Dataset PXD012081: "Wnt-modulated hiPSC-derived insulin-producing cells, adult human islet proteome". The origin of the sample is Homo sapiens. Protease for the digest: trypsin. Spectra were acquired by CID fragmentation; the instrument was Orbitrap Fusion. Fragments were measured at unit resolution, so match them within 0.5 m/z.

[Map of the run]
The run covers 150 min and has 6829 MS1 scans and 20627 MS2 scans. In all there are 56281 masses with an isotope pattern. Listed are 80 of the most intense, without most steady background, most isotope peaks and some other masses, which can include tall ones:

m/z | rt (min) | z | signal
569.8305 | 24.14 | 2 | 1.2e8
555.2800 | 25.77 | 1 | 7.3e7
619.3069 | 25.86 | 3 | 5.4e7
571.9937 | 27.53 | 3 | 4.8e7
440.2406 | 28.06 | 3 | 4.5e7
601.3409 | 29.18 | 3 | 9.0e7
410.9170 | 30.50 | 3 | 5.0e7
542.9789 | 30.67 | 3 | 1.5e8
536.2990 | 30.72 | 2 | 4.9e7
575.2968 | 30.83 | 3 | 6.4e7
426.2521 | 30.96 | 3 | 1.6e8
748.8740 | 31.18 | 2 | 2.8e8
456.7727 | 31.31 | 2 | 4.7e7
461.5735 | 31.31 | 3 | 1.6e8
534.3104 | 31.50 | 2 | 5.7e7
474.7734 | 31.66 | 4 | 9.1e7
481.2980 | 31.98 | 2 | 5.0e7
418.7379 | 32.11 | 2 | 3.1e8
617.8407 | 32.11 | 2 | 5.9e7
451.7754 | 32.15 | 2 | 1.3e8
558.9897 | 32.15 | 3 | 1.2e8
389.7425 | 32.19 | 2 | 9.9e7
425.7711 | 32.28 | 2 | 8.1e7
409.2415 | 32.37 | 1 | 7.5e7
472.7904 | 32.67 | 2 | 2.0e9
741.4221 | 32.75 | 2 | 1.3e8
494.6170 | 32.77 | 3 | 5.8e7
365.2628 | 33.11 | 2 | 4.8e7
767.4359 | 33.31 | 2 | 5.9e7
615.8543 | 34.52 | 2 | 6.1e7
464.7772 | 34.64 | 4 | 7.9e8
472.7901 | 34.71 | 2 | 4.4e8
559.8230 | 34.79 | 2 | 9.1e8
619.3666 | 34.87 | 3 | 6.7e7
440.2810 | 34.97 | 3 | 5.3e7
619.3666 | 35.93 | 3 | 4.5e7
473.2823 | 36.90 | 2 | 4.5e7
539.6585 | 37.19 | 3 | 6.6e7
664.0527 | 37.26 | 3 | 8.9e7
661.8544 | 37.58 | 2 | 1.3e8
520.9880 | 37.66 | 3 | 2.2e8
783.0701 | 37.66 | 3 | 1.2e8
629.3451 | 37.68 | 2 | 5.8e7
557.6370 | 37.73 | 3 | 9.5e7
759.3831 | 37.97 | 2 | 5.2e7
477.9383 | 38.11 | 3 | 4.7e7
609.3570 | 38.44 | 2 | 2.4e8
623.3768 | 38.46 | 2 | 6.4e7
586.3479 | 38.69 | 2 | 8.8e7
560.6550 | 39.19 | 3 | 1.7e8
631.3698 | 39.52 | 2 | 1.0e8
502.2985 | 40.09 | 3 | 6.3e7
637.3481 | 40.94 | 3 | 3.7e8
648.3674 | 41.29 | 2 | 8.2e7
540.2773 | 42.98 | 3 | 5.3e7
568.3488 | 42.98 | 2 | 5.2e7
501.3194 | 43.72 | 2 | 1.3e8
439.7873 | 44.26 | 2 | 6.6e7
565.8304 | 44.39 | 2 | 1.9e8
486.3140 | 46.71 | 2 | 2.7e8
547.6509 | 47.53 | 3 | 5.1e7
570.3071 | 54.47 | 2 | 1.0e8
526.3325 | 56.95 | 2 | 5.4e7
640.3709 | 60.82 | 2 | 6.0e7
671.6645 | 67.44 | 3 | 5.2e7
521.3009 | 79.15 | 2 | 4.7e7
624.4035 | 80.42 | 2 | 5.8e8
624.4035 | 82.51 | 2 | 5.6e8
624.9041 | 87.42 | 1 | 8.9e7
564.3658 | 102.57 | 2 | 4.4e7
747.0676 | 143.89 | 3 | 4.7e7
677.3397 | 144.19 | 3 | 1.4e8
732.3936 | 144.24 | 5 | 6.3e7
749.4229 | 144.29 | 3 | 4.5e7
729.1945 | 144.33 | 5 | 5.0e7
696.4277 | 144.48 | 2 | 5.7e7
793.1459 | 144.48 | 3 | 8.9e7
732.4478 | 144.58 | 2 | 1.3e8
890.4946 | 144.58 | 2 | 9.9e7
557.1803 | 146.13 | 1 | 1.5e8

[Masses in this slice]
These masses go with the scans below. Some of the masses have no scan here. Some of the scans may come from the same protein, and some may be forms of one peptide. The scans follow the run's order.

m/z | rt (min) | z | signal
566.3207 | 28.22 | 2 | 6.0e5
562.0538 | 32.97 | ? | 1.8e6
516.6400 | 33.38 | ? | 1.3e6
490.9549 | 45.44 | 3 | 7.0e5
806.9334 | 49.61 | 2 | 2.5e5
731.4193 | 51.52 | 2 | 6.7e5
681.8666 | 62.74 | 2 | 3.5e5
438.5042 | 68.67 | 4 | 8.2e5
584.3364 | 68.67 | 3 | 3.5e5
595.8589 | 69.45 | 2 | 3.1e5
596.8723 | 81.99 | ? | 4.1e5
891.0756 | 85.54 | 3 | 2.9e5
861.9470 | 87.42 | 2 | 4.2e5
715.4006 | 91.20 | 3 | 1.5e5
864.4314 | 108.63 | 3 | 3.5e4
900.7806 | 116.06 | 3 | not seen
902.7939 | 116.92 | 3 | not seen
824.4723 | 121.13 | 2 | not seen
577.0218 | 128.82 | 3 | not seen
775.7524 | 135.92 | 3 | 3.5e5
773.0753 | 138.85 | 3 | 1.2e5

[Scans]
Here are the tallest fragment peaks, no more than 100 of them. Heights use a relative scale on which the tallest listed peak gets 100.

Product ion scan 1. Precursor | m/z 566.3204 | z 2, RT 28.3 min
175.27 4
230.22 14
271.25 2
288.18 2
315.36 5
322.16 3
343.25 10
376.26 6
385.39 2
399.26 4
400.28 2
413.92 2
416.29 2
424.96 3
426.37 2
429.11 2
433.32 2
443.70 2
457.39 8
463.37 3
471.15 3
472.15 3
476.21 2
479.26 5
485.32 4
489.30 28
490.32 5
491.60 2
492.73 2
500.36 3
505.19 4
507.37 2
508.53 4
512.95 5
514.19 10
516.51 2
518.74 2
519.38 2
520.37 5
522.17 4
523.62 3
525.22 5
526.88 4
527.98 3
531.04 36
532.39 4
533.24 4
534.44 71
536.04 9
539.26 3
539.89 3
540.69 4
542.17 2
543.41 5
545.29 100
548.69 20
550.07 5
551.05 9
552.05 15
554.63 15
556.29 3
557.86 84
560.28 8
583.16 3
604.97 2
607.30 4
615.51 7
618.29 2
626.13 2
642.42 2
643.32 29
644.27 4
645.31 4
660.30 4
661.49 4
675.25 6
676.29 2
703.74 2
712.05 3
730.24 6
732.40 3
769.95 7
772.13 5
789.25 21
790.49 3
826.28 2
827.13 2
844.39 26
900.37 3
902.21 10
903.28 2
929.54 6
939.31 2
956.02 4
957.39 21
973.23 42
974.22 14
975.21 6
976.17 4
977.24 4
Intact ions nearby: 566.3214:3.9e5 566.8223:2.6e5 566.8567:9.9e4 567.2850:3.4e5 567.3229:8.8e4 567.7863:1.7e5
Sequence: [+229.1629]-LNGESNLR
Match probability: 0.99
Not ruled out: none in contention
Explained peaks: y2 (288.18); y4 (489.30); y5 (618.29); y6 (675.25); y7 (789.25); b1 (343.25); b2 (457.39); b3 (514.19); b4 (643.32); b5 (730.24); b6 (844.39); b7 (957.39); y4 13C (490.32); b4 13C (644.27); y6 13C (676.29)

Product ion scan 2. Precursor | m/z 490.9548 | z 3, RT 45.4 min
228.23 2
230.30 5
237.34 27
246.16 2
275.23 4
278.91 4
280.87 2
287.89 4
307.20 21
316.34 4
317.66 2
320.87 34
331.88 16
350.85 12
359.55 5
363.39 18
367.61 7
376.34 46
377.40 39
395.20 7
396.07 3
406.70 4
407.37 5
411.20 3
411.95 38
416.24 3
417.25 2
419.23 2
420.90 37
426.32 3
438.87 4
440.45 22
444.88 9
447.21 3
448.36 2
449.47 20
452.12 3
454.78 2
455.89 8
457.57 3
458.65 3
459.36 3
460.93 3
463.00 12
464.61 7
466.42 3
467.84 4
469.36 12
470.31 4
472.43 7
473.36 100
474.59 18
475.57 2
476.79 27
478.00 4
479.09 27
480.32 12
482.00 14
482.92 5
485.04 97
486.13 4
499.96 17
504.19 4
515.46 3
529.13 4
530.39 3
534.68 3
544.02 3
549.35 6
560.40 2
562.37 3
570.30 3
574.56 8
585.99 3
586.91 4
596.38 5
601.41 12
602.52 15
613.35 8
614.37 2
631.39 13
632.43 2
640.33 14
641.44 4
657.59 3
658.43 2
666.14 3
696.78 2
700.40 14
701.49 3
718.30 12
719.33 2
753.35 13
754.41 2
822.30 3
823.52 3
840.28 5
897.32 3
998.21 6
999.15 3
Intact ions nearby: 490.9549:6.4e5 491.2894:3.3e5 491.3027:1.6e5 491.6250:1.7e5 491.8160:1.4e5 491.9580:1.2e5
Sequence: [+229.1629]-HLC[+57.0215]ISGTPK[+229.1629]
Match probability: 0.99
Not ruled out: none in contention
Explained peaks: y1 (376.34); y2 (473.36); y2++ (237.34); y4 (631.39); y5 (718.30); y6++ (416.24); b3 (640.33); b3++ (320.87); b4 (753.35); b5++ (420.90); b6++ (449.47); b7++ (499.96); y4-H2O (613.35); y4-H2O++ (307.20); y5-H2O (700.40); y5-H2O++ (350.85); b5-H2O++ (411.95); b6-H2O++ (440.45); p-H2O+++ (485.04); y4 13C (632.43); b3 13C (641.44); y5-H2O 13C (701.49); y5 13C (719.33); b4 13C (754.41)

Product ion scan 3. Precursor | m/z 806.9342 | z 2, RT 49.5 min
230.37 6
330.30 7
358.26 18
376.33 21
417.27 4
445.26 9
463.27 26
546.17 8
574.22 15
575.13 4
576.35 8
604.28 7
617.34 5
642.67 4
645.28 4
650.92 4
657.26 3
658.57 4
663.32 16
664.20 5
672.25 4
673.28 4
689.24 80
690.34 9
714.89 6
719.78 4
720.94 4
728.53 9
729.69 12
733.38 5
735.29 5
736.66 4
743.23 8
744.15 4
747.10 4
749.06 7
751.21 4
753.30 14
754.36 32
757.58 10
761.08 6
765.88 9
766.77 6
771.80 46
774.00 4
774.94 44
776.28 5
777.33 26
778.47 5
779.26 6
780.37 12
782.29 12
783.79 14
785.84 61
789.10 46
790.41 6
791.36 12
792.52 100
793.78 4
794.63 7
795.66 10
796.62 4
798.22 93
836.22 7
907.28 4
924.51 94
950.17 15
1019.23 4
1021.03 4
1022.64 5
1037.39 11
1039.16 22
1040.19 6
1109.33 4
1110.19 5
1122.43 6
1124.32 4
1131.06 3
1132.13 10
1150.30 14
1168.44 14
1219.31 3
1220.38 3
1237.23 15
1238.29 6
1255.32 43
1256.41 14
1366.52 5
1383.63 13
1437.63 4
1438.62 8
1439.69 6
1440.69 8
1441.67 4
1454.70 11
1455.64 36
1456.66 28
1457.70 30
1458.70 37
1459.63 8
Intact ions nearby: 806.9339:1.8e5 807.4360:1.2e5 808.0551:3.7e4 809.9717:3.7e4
Sequence: [+229.1629]-QSEDFNSLSK[+229.1629]
Match probability: 0.99
Not ruled out: none in contention
Explained peaks: y1 (376.33); y2 (463.27); y3 (576.35); y4 (663.32); y5 (777.33); y6 (924.51); y8 (1168.44); y9 (1255.32); b3 (574.22); b4 (689.24); b5 (836.22); b6 (950.17); b7 (1037.39); b8 (1150.30); y4-H2O (645.28); b4-NH3 (672.25); b7-H2O (1019.23); b9-NH3 (1220.38); a2 (417.27); a3 (546.17); a8 (1122.43); b1 or y1-H2O (358.26); b2 or y2-H2O (445.26); p-H2O++ (798.22); b3 13C (575.13); y4 13C (664.20); b4 13C (690.34); y5 13C (778.47); y9 13C (1256.41)

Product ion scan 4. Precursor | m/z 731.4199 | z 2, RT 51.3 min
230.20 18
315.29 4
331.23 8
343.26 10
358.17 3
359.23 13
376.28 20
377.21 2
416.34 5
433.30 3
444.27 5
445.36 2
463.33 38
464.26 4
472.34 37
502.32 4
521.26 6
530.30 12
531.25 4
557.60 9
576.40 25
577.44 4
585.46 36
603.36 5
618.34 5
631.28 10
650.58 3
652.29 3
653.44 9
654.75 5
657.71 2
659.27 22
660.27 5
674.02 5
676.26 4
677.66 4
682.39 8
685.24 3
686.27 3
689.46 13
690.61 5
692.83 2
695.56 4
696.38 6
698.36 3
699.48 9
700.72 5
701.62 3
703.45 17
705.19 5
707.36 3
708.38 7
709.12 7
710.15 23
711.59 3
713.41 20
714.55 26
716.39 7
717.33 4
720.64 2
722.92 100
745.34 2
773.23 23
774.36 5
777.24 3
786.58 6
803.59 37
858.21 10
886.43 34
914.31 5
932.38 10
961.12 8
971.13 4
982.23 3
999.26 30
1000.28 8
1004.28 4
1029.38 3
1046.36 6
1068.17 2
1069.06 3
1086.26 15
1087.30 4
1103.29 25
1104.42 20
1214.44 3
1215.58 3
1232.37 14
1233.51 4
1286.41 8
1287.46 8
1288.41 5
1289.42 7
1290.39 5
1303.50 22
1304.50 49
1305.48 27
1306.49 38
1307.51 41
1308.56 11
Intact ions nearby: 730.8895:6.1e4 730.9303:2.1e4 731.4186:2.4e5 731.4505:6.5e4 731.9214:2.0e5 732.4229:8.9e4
Sequence: [+229.1629]-EGNENLLSK[+229.1629]
Match probability: 0.99
Not ruled out: none in contention
Explained peaks: y1 (376.28); y2 (463.33); y3 (576.40); y4 (689.46); y5 (803.59); y6 (932.38); b1 (359.23); b2 (416.34); b3 (530.30); b4 (659.27); b5 (773.23); b6 (886.43); b7 (999.26); y1-H2O (358.17); a1 (331.23); a3 (502.32); a4 (631.28); y1 13C (377.21); y2 13C (464.26); b3 13C (531.25); y3 13C (577.44); b4 13C (660.27); y4 13C (690.61); b5 13C (774.36); b7 13C (1000.28)

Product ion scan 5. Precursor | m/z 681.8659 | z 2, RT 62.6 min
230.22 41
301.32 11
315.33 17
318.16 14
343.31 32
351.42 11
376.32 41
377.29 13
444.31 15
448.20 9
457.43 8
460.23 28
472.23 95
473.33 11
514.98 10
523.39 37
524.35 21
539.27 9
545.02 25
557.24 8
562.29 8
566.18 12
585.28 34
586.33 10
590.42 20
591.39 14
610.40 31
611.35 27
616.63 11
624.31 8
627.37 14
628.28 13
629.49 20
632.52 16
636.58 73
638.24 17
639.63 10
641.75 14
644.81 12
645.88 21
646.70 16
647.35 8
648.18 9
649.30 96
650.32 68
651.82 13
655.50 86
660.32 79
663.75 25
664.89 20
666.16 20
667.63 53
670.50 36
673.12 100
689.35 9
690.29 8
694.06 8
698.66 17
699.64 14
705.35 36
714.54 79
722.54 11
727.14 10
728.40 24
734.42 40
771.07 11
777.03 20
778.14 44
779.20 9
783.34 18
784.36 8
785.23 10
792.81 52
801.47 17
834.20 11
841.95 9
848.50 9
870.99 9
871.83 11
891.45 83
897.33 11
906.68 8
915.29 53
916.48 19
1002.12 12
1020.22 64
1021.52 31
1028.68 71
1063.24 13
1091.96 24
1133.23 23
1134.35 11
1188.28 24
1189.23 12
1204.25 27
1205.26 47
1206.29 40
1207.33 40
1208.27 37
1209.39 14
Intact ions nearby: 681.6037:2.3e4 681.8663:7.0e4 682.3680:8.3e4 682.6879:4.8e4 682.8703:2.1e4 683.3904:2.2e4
Sequence: [+229.1629]-LEIESNIC[+57.0215]R
Match probability: 0.99
Not ruled out: none in contention
Explained peaks: y3 (448.20); y4 (562.29); y5 (649.30); y6 (778.14); y7 (891.45); y8 (1020.22); b1 (343.31); b2 (472.23); b3 (585.28); b4 (714.54); b5 (801.47); b6 (915.29); b7 (1028.68); b5-H2O (783.34); a1 (315.33); a2 (444.31); a3 (557.24); p-H2O++ (673.12); b2 13C (473.33); b3 13C (586.33); y6 13C (779.20); b5-H2O 13C (784.36); b6 13C (916.48)

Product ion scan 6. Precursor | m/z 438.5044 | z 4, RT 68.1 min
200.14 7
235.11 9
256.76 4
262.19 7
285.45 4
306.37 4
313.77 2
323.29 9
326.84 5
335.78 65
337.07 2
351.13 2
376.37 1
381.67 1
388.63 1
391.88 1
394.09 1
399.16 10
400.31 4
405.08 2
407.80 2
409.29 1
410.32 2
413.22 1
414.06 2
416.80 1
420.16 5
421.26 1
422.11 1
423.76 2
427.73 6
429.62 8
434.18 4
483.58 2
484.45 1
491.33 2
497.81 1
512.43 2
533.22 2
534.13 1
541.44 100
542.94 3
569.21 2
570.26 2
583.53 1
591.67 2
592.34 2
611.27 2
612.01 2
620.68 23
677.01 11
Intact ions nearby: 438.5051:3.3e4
Sequence: [+229.1629]-RPAIWIDTGIHSR
Match probability: 0.99
Not ruled out: none in contention
Explained peaks: y2 (262.19); y3 (399.16); y3++ (200.14); y6++ (335.78); y9++ (542.94); b7++ (541.44); b9++ (620.68); b10++ (677.01); y3 13C (400.31)

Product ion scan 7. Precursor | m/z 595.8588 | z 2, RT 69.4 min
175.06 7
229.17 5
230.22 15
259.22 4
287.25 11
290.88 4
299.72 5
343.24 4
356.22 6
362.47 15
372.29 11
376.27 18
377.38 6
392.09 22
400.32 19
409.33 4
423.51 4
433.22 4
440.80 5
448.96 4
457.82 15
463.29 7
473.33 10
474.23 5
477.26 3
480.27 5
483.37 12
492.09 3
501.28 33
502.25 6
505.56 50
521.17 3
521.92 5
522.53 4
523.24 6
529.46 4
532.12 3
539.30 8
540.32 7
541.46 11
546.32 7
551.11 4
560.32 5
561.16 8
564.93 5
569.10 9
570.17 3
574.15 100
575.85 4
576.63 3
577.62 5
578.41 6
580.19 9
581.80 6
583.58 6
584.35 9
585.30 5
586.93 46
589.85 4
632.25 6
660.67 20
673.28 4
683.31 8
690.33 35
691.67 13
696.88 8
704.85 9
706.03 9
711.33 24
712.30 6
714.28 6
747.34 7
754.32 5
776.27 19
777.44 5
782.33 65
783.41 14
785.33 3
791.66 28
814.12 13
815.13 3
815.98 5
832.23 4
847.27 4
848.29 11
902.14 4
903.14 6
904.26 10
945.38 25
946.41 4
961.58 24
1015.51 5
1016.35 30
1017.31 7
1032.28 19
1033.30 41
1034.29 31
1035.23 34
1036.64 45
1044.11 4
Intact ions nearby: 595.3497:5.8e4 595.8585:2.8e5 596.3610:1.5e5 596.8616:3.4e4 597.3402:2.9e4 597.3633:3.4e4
Sequence: [+229.1629]-GLTPLAYAR
Match probability: 0.99
Not ruled out: none in contention
Explained peaks: y1 (175.06); y3 (409.33); y4 (480.27); y6 (690.33); y8 (904.26); b1 (287.25); b2 (400.32); b3 (501.28); b5 (711.33); b6 (782.33); b7 (945.38); b8 (1016.35); y3-NH3 (392.09); y6-NH3 (673.28); b3-H2O (483.37); b4-H2O (580.19); a1 (259.22); a2 (372.29); a3 (473.33); p-H2O++ (586.93); b3 13C (502.25); b5 13C (712.30); b6 13C (783.41); b7 13C (946.41); b8 13C (1017.31)

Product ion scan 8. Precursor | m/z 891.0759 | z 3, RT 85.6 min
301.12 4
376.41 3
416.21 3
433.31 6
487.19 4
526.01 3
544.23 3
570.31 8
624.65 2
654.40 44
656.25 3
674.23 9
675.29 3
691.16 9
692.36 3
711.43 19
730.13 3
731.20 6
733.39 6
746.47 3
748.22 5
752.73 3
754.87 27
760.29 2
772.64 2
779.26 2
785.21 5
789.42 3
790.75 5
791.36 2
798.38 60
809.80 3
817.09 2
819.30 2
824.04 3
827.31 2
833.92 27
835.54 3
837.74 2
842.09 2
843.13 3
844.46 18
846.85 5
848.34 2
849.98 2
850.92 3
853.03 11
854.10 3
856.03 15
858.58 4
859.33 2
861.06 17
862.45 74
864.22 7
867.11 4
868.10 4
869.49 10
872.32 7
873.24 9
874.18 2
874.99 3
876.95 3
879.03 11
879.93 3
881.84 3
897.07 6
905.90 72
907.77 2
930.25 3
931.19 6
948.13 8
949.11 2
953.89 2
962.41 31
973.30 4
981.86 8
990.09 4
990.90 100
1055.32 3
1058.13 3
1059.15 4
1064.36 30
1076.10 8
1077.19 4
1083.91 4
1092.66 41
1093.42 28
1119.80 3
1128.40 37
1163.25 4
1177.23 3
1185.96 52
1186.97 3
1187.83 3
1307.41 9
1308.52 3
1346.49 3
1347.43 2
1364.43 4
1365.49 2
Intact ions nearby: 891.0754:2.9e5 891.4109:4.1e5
Sequence: NWDAGFGLSGASSNPC[+57.0215]SETYHGK[+229.1629]
Match probability: 0.99
Not ruled out: none in contention
Explained peaks: y9 (1307.41); y9++ (654.40); y10++ (711.43); y11++ (754.87); y12++ (798.38); y13++ (833.92); y14++ (862.45); y15++ (905.90); y16++ (962.41); y17++ (990.90); y18++ (1064.36); y19++ (1092.66); y20++ (1128.40); y21++ (1185.96); b6 (691.16); b7 (748.22); b8 (861.06); b9 (948.13); b11 (1076.10); b12 (1163.25); b14 (1364.43); b7-H2O (730.13); b9-H2O (930.25); b9 13C (949.11); b11 13C (1077.19); y9 13C (1308.52); b14 13C (1365.49)

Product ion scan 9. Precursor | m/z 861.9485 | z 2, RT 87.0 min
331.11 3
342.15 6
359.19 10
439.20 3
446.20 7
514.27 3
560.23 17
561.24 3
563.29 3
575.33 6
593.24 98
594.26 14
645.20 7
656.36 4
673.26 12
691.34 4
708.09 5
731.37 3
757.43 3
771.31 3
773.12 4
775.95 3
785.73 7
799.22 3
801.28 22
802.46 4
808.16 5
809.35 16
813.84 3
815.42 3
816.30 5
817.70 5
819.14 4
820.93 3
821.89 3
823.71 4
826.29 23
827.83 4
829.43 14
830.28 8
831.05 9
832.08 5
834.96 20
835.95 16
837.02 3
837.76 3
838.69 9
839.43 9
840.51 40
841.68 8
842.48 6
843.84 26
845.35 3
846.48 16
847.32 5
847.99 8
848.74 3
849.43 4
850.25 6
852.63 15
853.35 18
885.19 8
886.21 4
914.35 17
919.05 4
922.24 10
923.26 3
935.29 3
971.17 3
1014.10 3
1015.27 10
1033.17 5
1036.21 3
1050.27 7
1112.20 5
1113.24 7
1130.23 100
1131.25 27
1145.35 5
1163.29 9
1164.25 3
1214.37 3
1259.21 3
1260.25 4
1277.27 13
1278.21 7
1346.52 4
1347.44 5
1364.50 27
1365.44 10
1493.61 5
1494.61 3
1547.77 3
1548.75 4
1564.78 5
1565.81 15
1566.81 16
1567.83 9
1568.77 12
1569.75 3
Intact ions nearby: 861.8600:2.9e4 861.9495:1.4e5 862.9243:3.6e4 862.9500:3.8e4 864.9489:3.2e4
Sequence: [+229.1629]-ESNLQLTDFSPSR
Match probability: 0.95
Not ruled out: none in contention
Explained peaks: y5 (593.24); y6 (708.09); y7 (809.35); y8 (922.24); y9 (1050.27); y10 (1163.29); b3 (560.23); b4 (673.26); b5 (801.28); b6 (914.35); b7 (1015.27); b8 (1130.23); b12 (1548.75); y10-H2O (1145.35); a1 (331.11); a4 (645.20); y3 or b1 (359.19); y11 or b9 (1277.27); y12 or b10 (1364.50); p-H2O++ (852.63); b3 13C (561.24); y5 13C (594.26); b5 13C (802.46); y8 13C (923.26); b8 13C (1131.25); y10 13C (1164.25)

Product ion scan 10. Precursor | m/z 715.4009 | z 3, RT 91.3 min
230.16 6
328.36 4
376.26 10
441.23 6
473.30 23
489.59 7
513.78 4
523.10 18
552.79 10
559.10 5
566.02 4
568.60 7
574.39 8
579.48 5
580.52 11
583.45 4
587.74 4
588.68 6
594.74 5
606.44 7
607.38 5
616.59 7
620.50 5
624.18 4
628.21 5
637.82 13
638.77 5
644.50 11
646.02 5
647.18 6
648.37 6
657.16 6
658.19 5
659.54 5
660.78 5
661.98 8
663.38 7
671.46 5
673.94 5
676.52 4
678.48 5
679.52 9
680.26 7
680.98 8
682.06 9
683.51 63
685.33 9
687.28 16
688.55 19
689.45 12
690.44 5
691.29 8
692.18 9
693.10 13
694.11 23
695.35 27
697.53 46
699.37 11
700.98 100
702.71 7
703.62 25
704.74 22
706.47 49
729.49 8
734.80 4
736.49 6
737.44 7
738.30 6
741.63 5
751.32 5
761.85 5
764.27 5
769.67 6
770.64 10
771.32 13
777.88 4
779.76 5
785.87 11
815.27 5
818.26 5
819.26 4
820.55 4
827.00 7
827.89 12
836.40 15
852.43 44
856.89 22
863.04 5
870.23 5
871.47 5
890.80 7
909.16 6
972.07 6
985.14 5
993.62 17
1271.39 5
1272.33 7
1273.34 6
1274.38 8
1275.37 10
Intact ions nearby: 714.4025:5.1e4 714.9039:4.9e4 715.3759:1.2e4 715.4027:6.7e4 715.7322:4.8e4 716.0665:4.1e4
Sequence: no reliable match

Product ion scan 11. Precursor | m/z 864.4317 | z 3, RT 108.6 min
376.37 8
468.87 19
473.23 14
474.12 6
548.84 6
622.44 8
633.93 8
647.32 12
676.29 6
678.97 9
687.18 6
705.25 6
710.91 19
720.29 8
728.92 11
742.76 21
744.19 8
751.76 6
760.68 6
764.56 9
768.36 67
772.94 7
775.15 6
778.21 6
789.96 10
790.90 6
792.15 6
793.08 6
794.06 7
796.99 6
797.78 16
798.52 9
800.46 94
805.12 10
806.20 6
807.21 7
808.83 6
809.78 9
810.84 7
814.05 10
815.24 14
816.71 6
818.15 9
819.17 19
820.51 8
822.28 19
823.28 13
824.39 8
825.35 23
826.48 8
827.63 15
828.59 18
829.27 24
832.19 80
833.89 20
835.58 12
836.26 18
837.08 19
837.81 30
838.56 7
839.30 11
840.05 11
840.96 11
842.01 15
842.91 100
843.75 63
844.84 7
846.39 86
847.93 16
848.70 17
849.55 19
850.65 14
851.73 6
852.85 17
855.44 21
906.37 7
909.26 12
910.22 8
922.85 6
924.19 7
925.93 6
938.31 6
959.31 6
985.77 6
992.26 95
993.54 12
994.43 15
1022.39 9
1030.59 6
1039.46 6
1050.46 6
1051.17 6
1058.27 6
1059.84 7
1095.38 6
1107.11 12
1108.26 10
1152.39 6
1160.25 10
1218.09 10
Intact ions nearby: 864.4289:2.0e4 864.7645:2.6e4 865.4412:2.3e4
Sequence: [+229.1629]-K[+229.1629]AYDC[+57.0215]M[+15.9949]LQDPGSFNFAPR
Match probability: 0.99
Not ruled out: none in contention
Explained peaks: y9 (992.26); y14++ (828.59); b4++ (468.87); b7++ (678.97); b9++ (800.46); y4-NH3 (473.23); y4-NH3 13C (474.12)

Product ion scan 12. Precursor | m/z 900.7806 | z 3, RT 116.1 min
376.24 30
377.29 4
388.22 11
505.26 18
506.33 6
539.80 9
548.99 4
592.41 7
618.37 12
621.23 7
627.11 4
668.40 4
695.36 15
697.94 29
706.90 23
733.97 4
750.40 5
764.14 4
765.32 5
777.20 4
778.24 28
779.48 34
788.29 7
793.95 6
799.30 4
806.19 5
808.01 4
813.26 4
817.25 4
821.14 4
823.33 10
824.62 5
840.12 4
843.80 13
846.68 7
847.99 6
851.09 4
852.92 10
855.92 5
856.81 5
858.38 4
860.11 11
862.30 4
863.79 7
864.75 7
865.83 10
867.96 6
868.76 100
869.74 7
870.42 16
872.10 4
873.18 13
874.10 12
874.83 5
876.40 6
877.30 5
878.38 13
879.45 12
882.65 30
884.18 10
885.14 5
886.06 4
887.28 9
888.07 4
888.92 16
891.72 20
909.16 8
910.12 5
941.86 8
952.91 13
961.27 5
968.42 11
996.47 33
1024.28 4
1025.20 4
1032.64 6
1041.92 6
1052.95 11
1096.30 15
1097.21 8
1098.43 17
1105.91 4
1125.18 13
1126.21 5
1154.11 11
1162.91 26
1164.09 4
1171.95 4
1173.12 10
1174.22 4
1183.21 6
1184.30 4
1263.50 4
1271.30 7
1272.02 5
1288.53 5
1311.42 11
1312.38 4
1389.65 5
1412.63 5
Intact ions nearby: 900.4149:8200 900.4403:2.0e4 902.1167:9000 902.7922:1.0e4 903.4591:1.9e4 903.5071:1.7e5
Sequence: [+229.1629]-ASPPLQDSASQTYESMC[+57.0215]LEK[+229.1629]
Match probability: 0.99
Not ruled out: none in contention
Explained peaks: y1 (376.24); y2 (505.26); y3 (618.37); y4 (778.24); y6 (996.47); y8 (1288.53); y9 (1389.65); b2 (388.22); b5 (695.36); b6 (823.33); b12 (1412.63); b12++ (706.90); b14++ (852.92); b17++ (1041.92); b18++ (1098.43); b19++ (1162.91); b12-H2O++ (697.94); b13-H2O++ (779.48); b16-H2O++ (952.91); b19-H2O++ (1154.11); y1 13C (377.29); y2 13C (506.33)

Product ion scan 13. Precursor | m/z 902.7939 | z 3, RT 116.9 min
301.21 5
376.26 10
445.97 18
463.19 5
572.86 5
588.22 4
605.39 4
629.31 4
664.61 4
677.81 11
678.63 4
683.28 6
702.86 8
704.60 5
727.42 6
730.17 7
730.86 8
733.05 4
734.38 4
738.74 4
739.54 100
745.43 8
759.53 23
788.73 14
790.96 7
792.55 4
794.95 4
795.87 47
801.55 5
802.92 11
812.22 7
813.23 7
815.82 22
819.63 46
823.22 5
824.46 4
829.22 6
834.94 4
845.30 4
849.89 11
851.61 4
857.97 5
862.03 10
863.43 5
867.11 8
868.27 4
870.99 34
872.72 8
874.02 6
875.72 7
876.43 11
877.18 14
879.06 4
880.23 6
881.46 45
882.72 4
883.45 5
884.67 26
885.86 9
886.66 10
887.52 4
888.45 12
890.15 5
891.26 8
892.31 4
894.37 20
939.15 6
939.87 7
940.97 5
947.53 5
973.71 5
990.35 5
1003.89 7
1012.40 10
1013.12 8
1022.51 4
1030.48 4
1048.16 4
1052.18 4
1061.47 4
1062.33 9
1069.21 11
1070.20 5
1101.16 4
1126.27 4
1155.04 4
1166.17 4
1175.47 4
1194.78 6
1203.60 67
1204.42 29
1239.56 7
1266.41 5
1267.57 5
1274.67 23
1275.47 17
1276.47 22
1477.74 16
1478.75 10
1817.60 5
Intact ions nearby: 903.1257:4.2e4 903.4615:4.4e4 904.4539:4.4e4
Sequence: [+229.1629]-APWVEQEGPEYWDRETQK[+229.1629]
Match probability: 0.99
Not ruled out: none in contention
Explained peaks: y1 (376.26); y3 (605.39); y4 (734.38); y5++ (445.97); y8++ (677.81); y10++ (790.96); y11++ (819.63); y14++ (1012.40); y15++ (1062.33); y16++ (1155.04); y17++ (1203.60); y17+++ (802.92); b1 (301.21); b4 (683.28); b12++ (851.61); b17++ (1166.17)

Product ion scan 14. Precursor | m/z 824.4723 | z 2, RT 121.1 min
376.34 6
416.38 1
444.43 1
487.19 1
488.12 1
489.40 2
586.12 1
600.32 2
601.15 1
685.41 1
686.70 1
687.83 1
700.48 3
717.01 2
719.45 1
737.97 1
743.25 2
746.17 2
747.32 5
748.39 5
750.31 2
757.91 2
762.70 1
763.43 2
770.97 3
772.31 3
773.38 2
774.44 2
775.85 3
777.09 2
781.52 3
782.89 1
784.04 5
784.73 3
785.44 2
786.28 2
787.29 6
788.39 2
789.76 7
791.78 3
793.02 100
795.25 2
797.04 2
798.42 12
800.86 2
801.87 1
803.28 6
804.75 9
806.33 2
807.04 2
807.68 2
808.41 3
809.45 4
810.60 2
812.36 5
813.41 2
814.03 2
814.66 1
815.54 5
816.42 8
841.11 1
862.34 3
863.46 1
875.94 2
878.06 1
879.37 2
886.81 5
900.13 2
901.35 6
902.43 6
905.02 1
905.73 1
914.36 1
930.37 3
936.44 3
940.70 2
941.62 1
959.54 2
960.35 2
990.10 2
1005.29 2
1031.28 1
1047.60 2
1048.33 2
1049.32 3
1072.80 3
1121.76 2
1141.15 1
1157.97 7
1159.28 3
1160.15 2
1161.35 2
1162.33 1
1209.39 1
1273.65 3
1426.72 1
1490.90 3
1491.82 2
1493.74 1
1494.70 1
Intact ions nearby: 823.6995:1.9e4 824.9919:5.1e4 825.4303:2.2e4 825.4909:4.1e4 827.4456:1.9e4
Sequence: [+229.1629]-DAALFPGEELK[+229.1629]
Match probability: 0.90
Not ruled out: none in contention
Explained peaks: y1 (376.34); y2 (489.40); y5 (804.75); y5-NH3 (787.29); p-H2O++ (815.54); y5-NH3 13C (788.39)

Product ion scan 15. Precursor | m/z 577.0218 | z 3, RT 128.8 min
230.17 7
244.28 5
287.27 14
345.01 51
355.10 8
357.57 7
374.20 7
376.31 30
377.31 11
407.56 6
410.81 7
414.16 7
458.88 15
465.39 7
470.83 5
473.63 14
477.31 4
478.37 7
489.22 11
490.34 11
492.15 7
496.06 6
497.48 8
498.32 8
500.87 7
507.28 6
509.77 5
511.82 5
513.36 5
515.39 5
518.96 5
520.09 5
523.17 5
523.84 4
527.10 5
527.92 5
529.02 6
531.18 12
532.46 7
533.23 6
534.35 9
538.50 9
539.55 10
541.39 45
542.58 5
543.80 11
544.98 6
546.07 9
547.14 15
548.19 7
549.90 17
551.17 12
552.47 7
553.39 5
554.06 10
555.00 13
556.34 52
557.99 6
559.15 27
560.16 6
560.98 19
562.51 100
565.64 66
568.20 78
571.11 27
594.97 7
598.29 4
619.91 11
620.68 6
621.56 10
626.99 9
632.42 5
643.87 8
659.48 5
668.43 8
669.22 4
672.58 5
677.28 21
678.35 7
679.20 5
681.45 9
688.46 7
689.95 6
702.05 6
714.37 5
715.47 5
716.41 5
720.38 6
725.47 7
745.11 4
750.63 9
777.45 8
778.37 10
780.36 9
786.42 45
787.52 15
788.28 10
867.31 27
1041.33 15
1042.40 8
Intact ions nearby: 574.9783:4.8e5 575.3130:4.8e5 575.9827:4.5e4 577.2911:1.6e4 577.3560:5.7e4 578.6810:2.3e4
Sequence: [+229.1629]-FLSHLVDGVK[+229.1629]R
Match probability: 0.85
Not ruled out: none in contention
Explained peaks: y2 (532.46); y4 (688.46); y4++ (345.01); y10++ (677.28); b2 (490.34); b4 (714.37); b8++ (549.90); b10++ (778.37); p-H2O+++ (571.11)

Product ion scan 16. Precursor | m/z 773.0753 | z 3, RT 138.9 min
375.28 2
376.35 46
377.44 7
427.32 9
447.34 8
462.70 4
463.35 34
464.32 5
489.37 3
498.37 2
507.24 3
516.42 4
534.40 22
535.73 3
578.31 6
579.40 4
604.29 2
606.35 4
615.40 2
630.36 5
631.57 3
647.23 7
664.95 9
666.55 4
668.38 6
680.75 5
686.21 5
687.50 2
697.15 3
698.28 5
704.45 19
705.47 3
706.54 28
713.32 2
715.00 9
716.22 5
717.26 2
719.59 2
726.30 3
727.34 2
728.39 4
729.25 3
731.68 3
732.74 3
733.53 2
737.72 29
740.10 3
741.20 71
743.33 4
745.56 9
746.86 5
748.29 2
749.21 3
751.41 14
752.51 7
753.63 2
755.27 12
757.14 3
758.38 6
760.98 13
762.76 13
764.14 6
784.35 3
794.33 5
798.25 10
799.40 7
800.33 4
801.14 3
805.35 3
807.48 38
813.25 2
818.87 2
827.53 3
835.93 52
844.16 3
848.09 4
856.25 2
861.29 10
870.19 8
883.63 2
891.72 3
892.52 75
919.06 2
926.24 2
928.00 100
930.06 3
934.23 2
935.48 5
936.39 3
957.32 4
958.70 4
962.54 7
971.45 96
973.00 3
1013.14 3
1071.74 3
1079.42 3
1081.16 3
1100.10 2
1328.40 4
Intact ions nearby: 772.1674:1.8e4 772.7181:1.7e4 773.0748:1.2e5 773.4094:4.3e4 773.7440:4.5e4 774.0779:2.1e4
Sequence: [+229.1629]-M[+15.9949]SSNSNFSEVTLAGLASK[+229.1629]
Match probability: 0.99
Not ruled out: none in contention
Explained peaks: y1 (376.35); y2 (463.35); y3 (534.40); y5 (704.45); b10++ (664.95); b13++ (807.48); b14++ (835.93); b15++ (892.52); b11-H2O++ (706.54); b12-H2O++ (762.76); b17++ or y17++ (971.45); y1 13C (377.44); y5 13C (705.47)

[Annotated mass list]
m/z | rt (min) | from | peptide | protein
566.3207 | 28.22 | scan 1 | [+229.1629]-LNGESNLR | APOB
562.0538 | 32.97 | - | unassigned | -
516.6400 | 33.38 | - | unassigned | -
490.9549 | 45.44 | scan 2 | [+229.1629]-HLC[+57.0215]ISGTPK[+229.1629] | BIRC6
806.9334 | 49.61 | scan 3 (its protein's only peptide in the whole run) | [+229.1629]-QSEDFNSLSK[+229.1629] | KLHL25 (rests on one peptide)
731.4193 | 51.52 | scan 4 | [+229.1629]-EGNENLLSK[+229.1629] | BIRC6
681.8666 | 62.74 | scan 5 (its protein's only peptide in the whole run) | [+229.1629]-LEIESNIC[+57.0215]R | AKAP10 (rests on one peptide)
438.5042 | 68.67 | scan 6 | [+229.1629]-RPAIWIDTGIHSR | CPA1
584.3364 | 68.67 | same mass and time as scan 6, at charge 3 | [+229.1629]-RPAIWIDTGIHSR | CPA1
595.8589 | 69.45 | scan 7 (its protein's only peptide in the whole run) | [+229.1629]-GLTPLAYAR | AGAP3 (rests on one peptide)
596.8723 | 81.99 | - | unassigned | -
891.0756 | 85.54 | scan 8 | NWDAGFGLSGASSNPC[+57.0215]SETYHGK[+229.1629] | CPA1
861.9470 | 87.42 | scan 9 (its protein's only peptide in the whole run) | [+229.1629]-ESNLQLTDFSPSR | ACTMAP (rests on one peptide)
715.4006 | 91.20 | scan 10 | unassigned | -
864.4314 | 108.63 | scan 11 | [+229.1629]-K[+229.1629]AYDC[+57.0215]M[+15.9949]LQDPGSFNFAPR | SVIL
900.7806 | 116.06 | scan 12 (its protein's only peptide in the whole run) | [+229.1629]-ASPPLQDSASQTYESMC[+57.0215]LEK[+229.1629] | BACH1 (rests on one peptide)
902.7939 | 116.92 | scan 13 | [+229.1629]-APWVEQEGPEYWDRETQK[+229.1629] | HLA-C
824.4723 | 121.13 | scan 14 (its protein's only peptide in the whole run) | [+229.1629]-DAALFPGEELK[+229.1629] | KLF5 (rests on one peptide)
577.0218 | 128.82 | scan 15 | [+229.1629]-FLSHLVDGVK[+229.1629]R | XPO7
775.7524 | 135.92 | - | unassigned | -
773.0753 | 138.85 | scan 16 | [+229.1629]-M[+15.9949]SSNSNFSEVTLAGLASK[+229.1629] | SVIL

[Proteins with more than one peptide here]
- Scans 2 and 4: 2 peptides of Dual E2 ubiquitin-conjugating enzyme/E3 ubiquitin-protein ligase BIRC6 (BIRC6, Q9NR09). These scans cover residues 1372-1380 and 2065-2073 of its 4857 residues.
- Scans 6 and 8: 2 peptides of Carboxypeptidase A1 (CPA1, P15085). These scans cover residues 169-181 and 256-278 of its 419 residues.
- Scans 11 and 16: 2 peptides of Supervillin (SVIL, O95425). These scans cover residues 1398-1415 and 1985-2002 of its 2214 residues.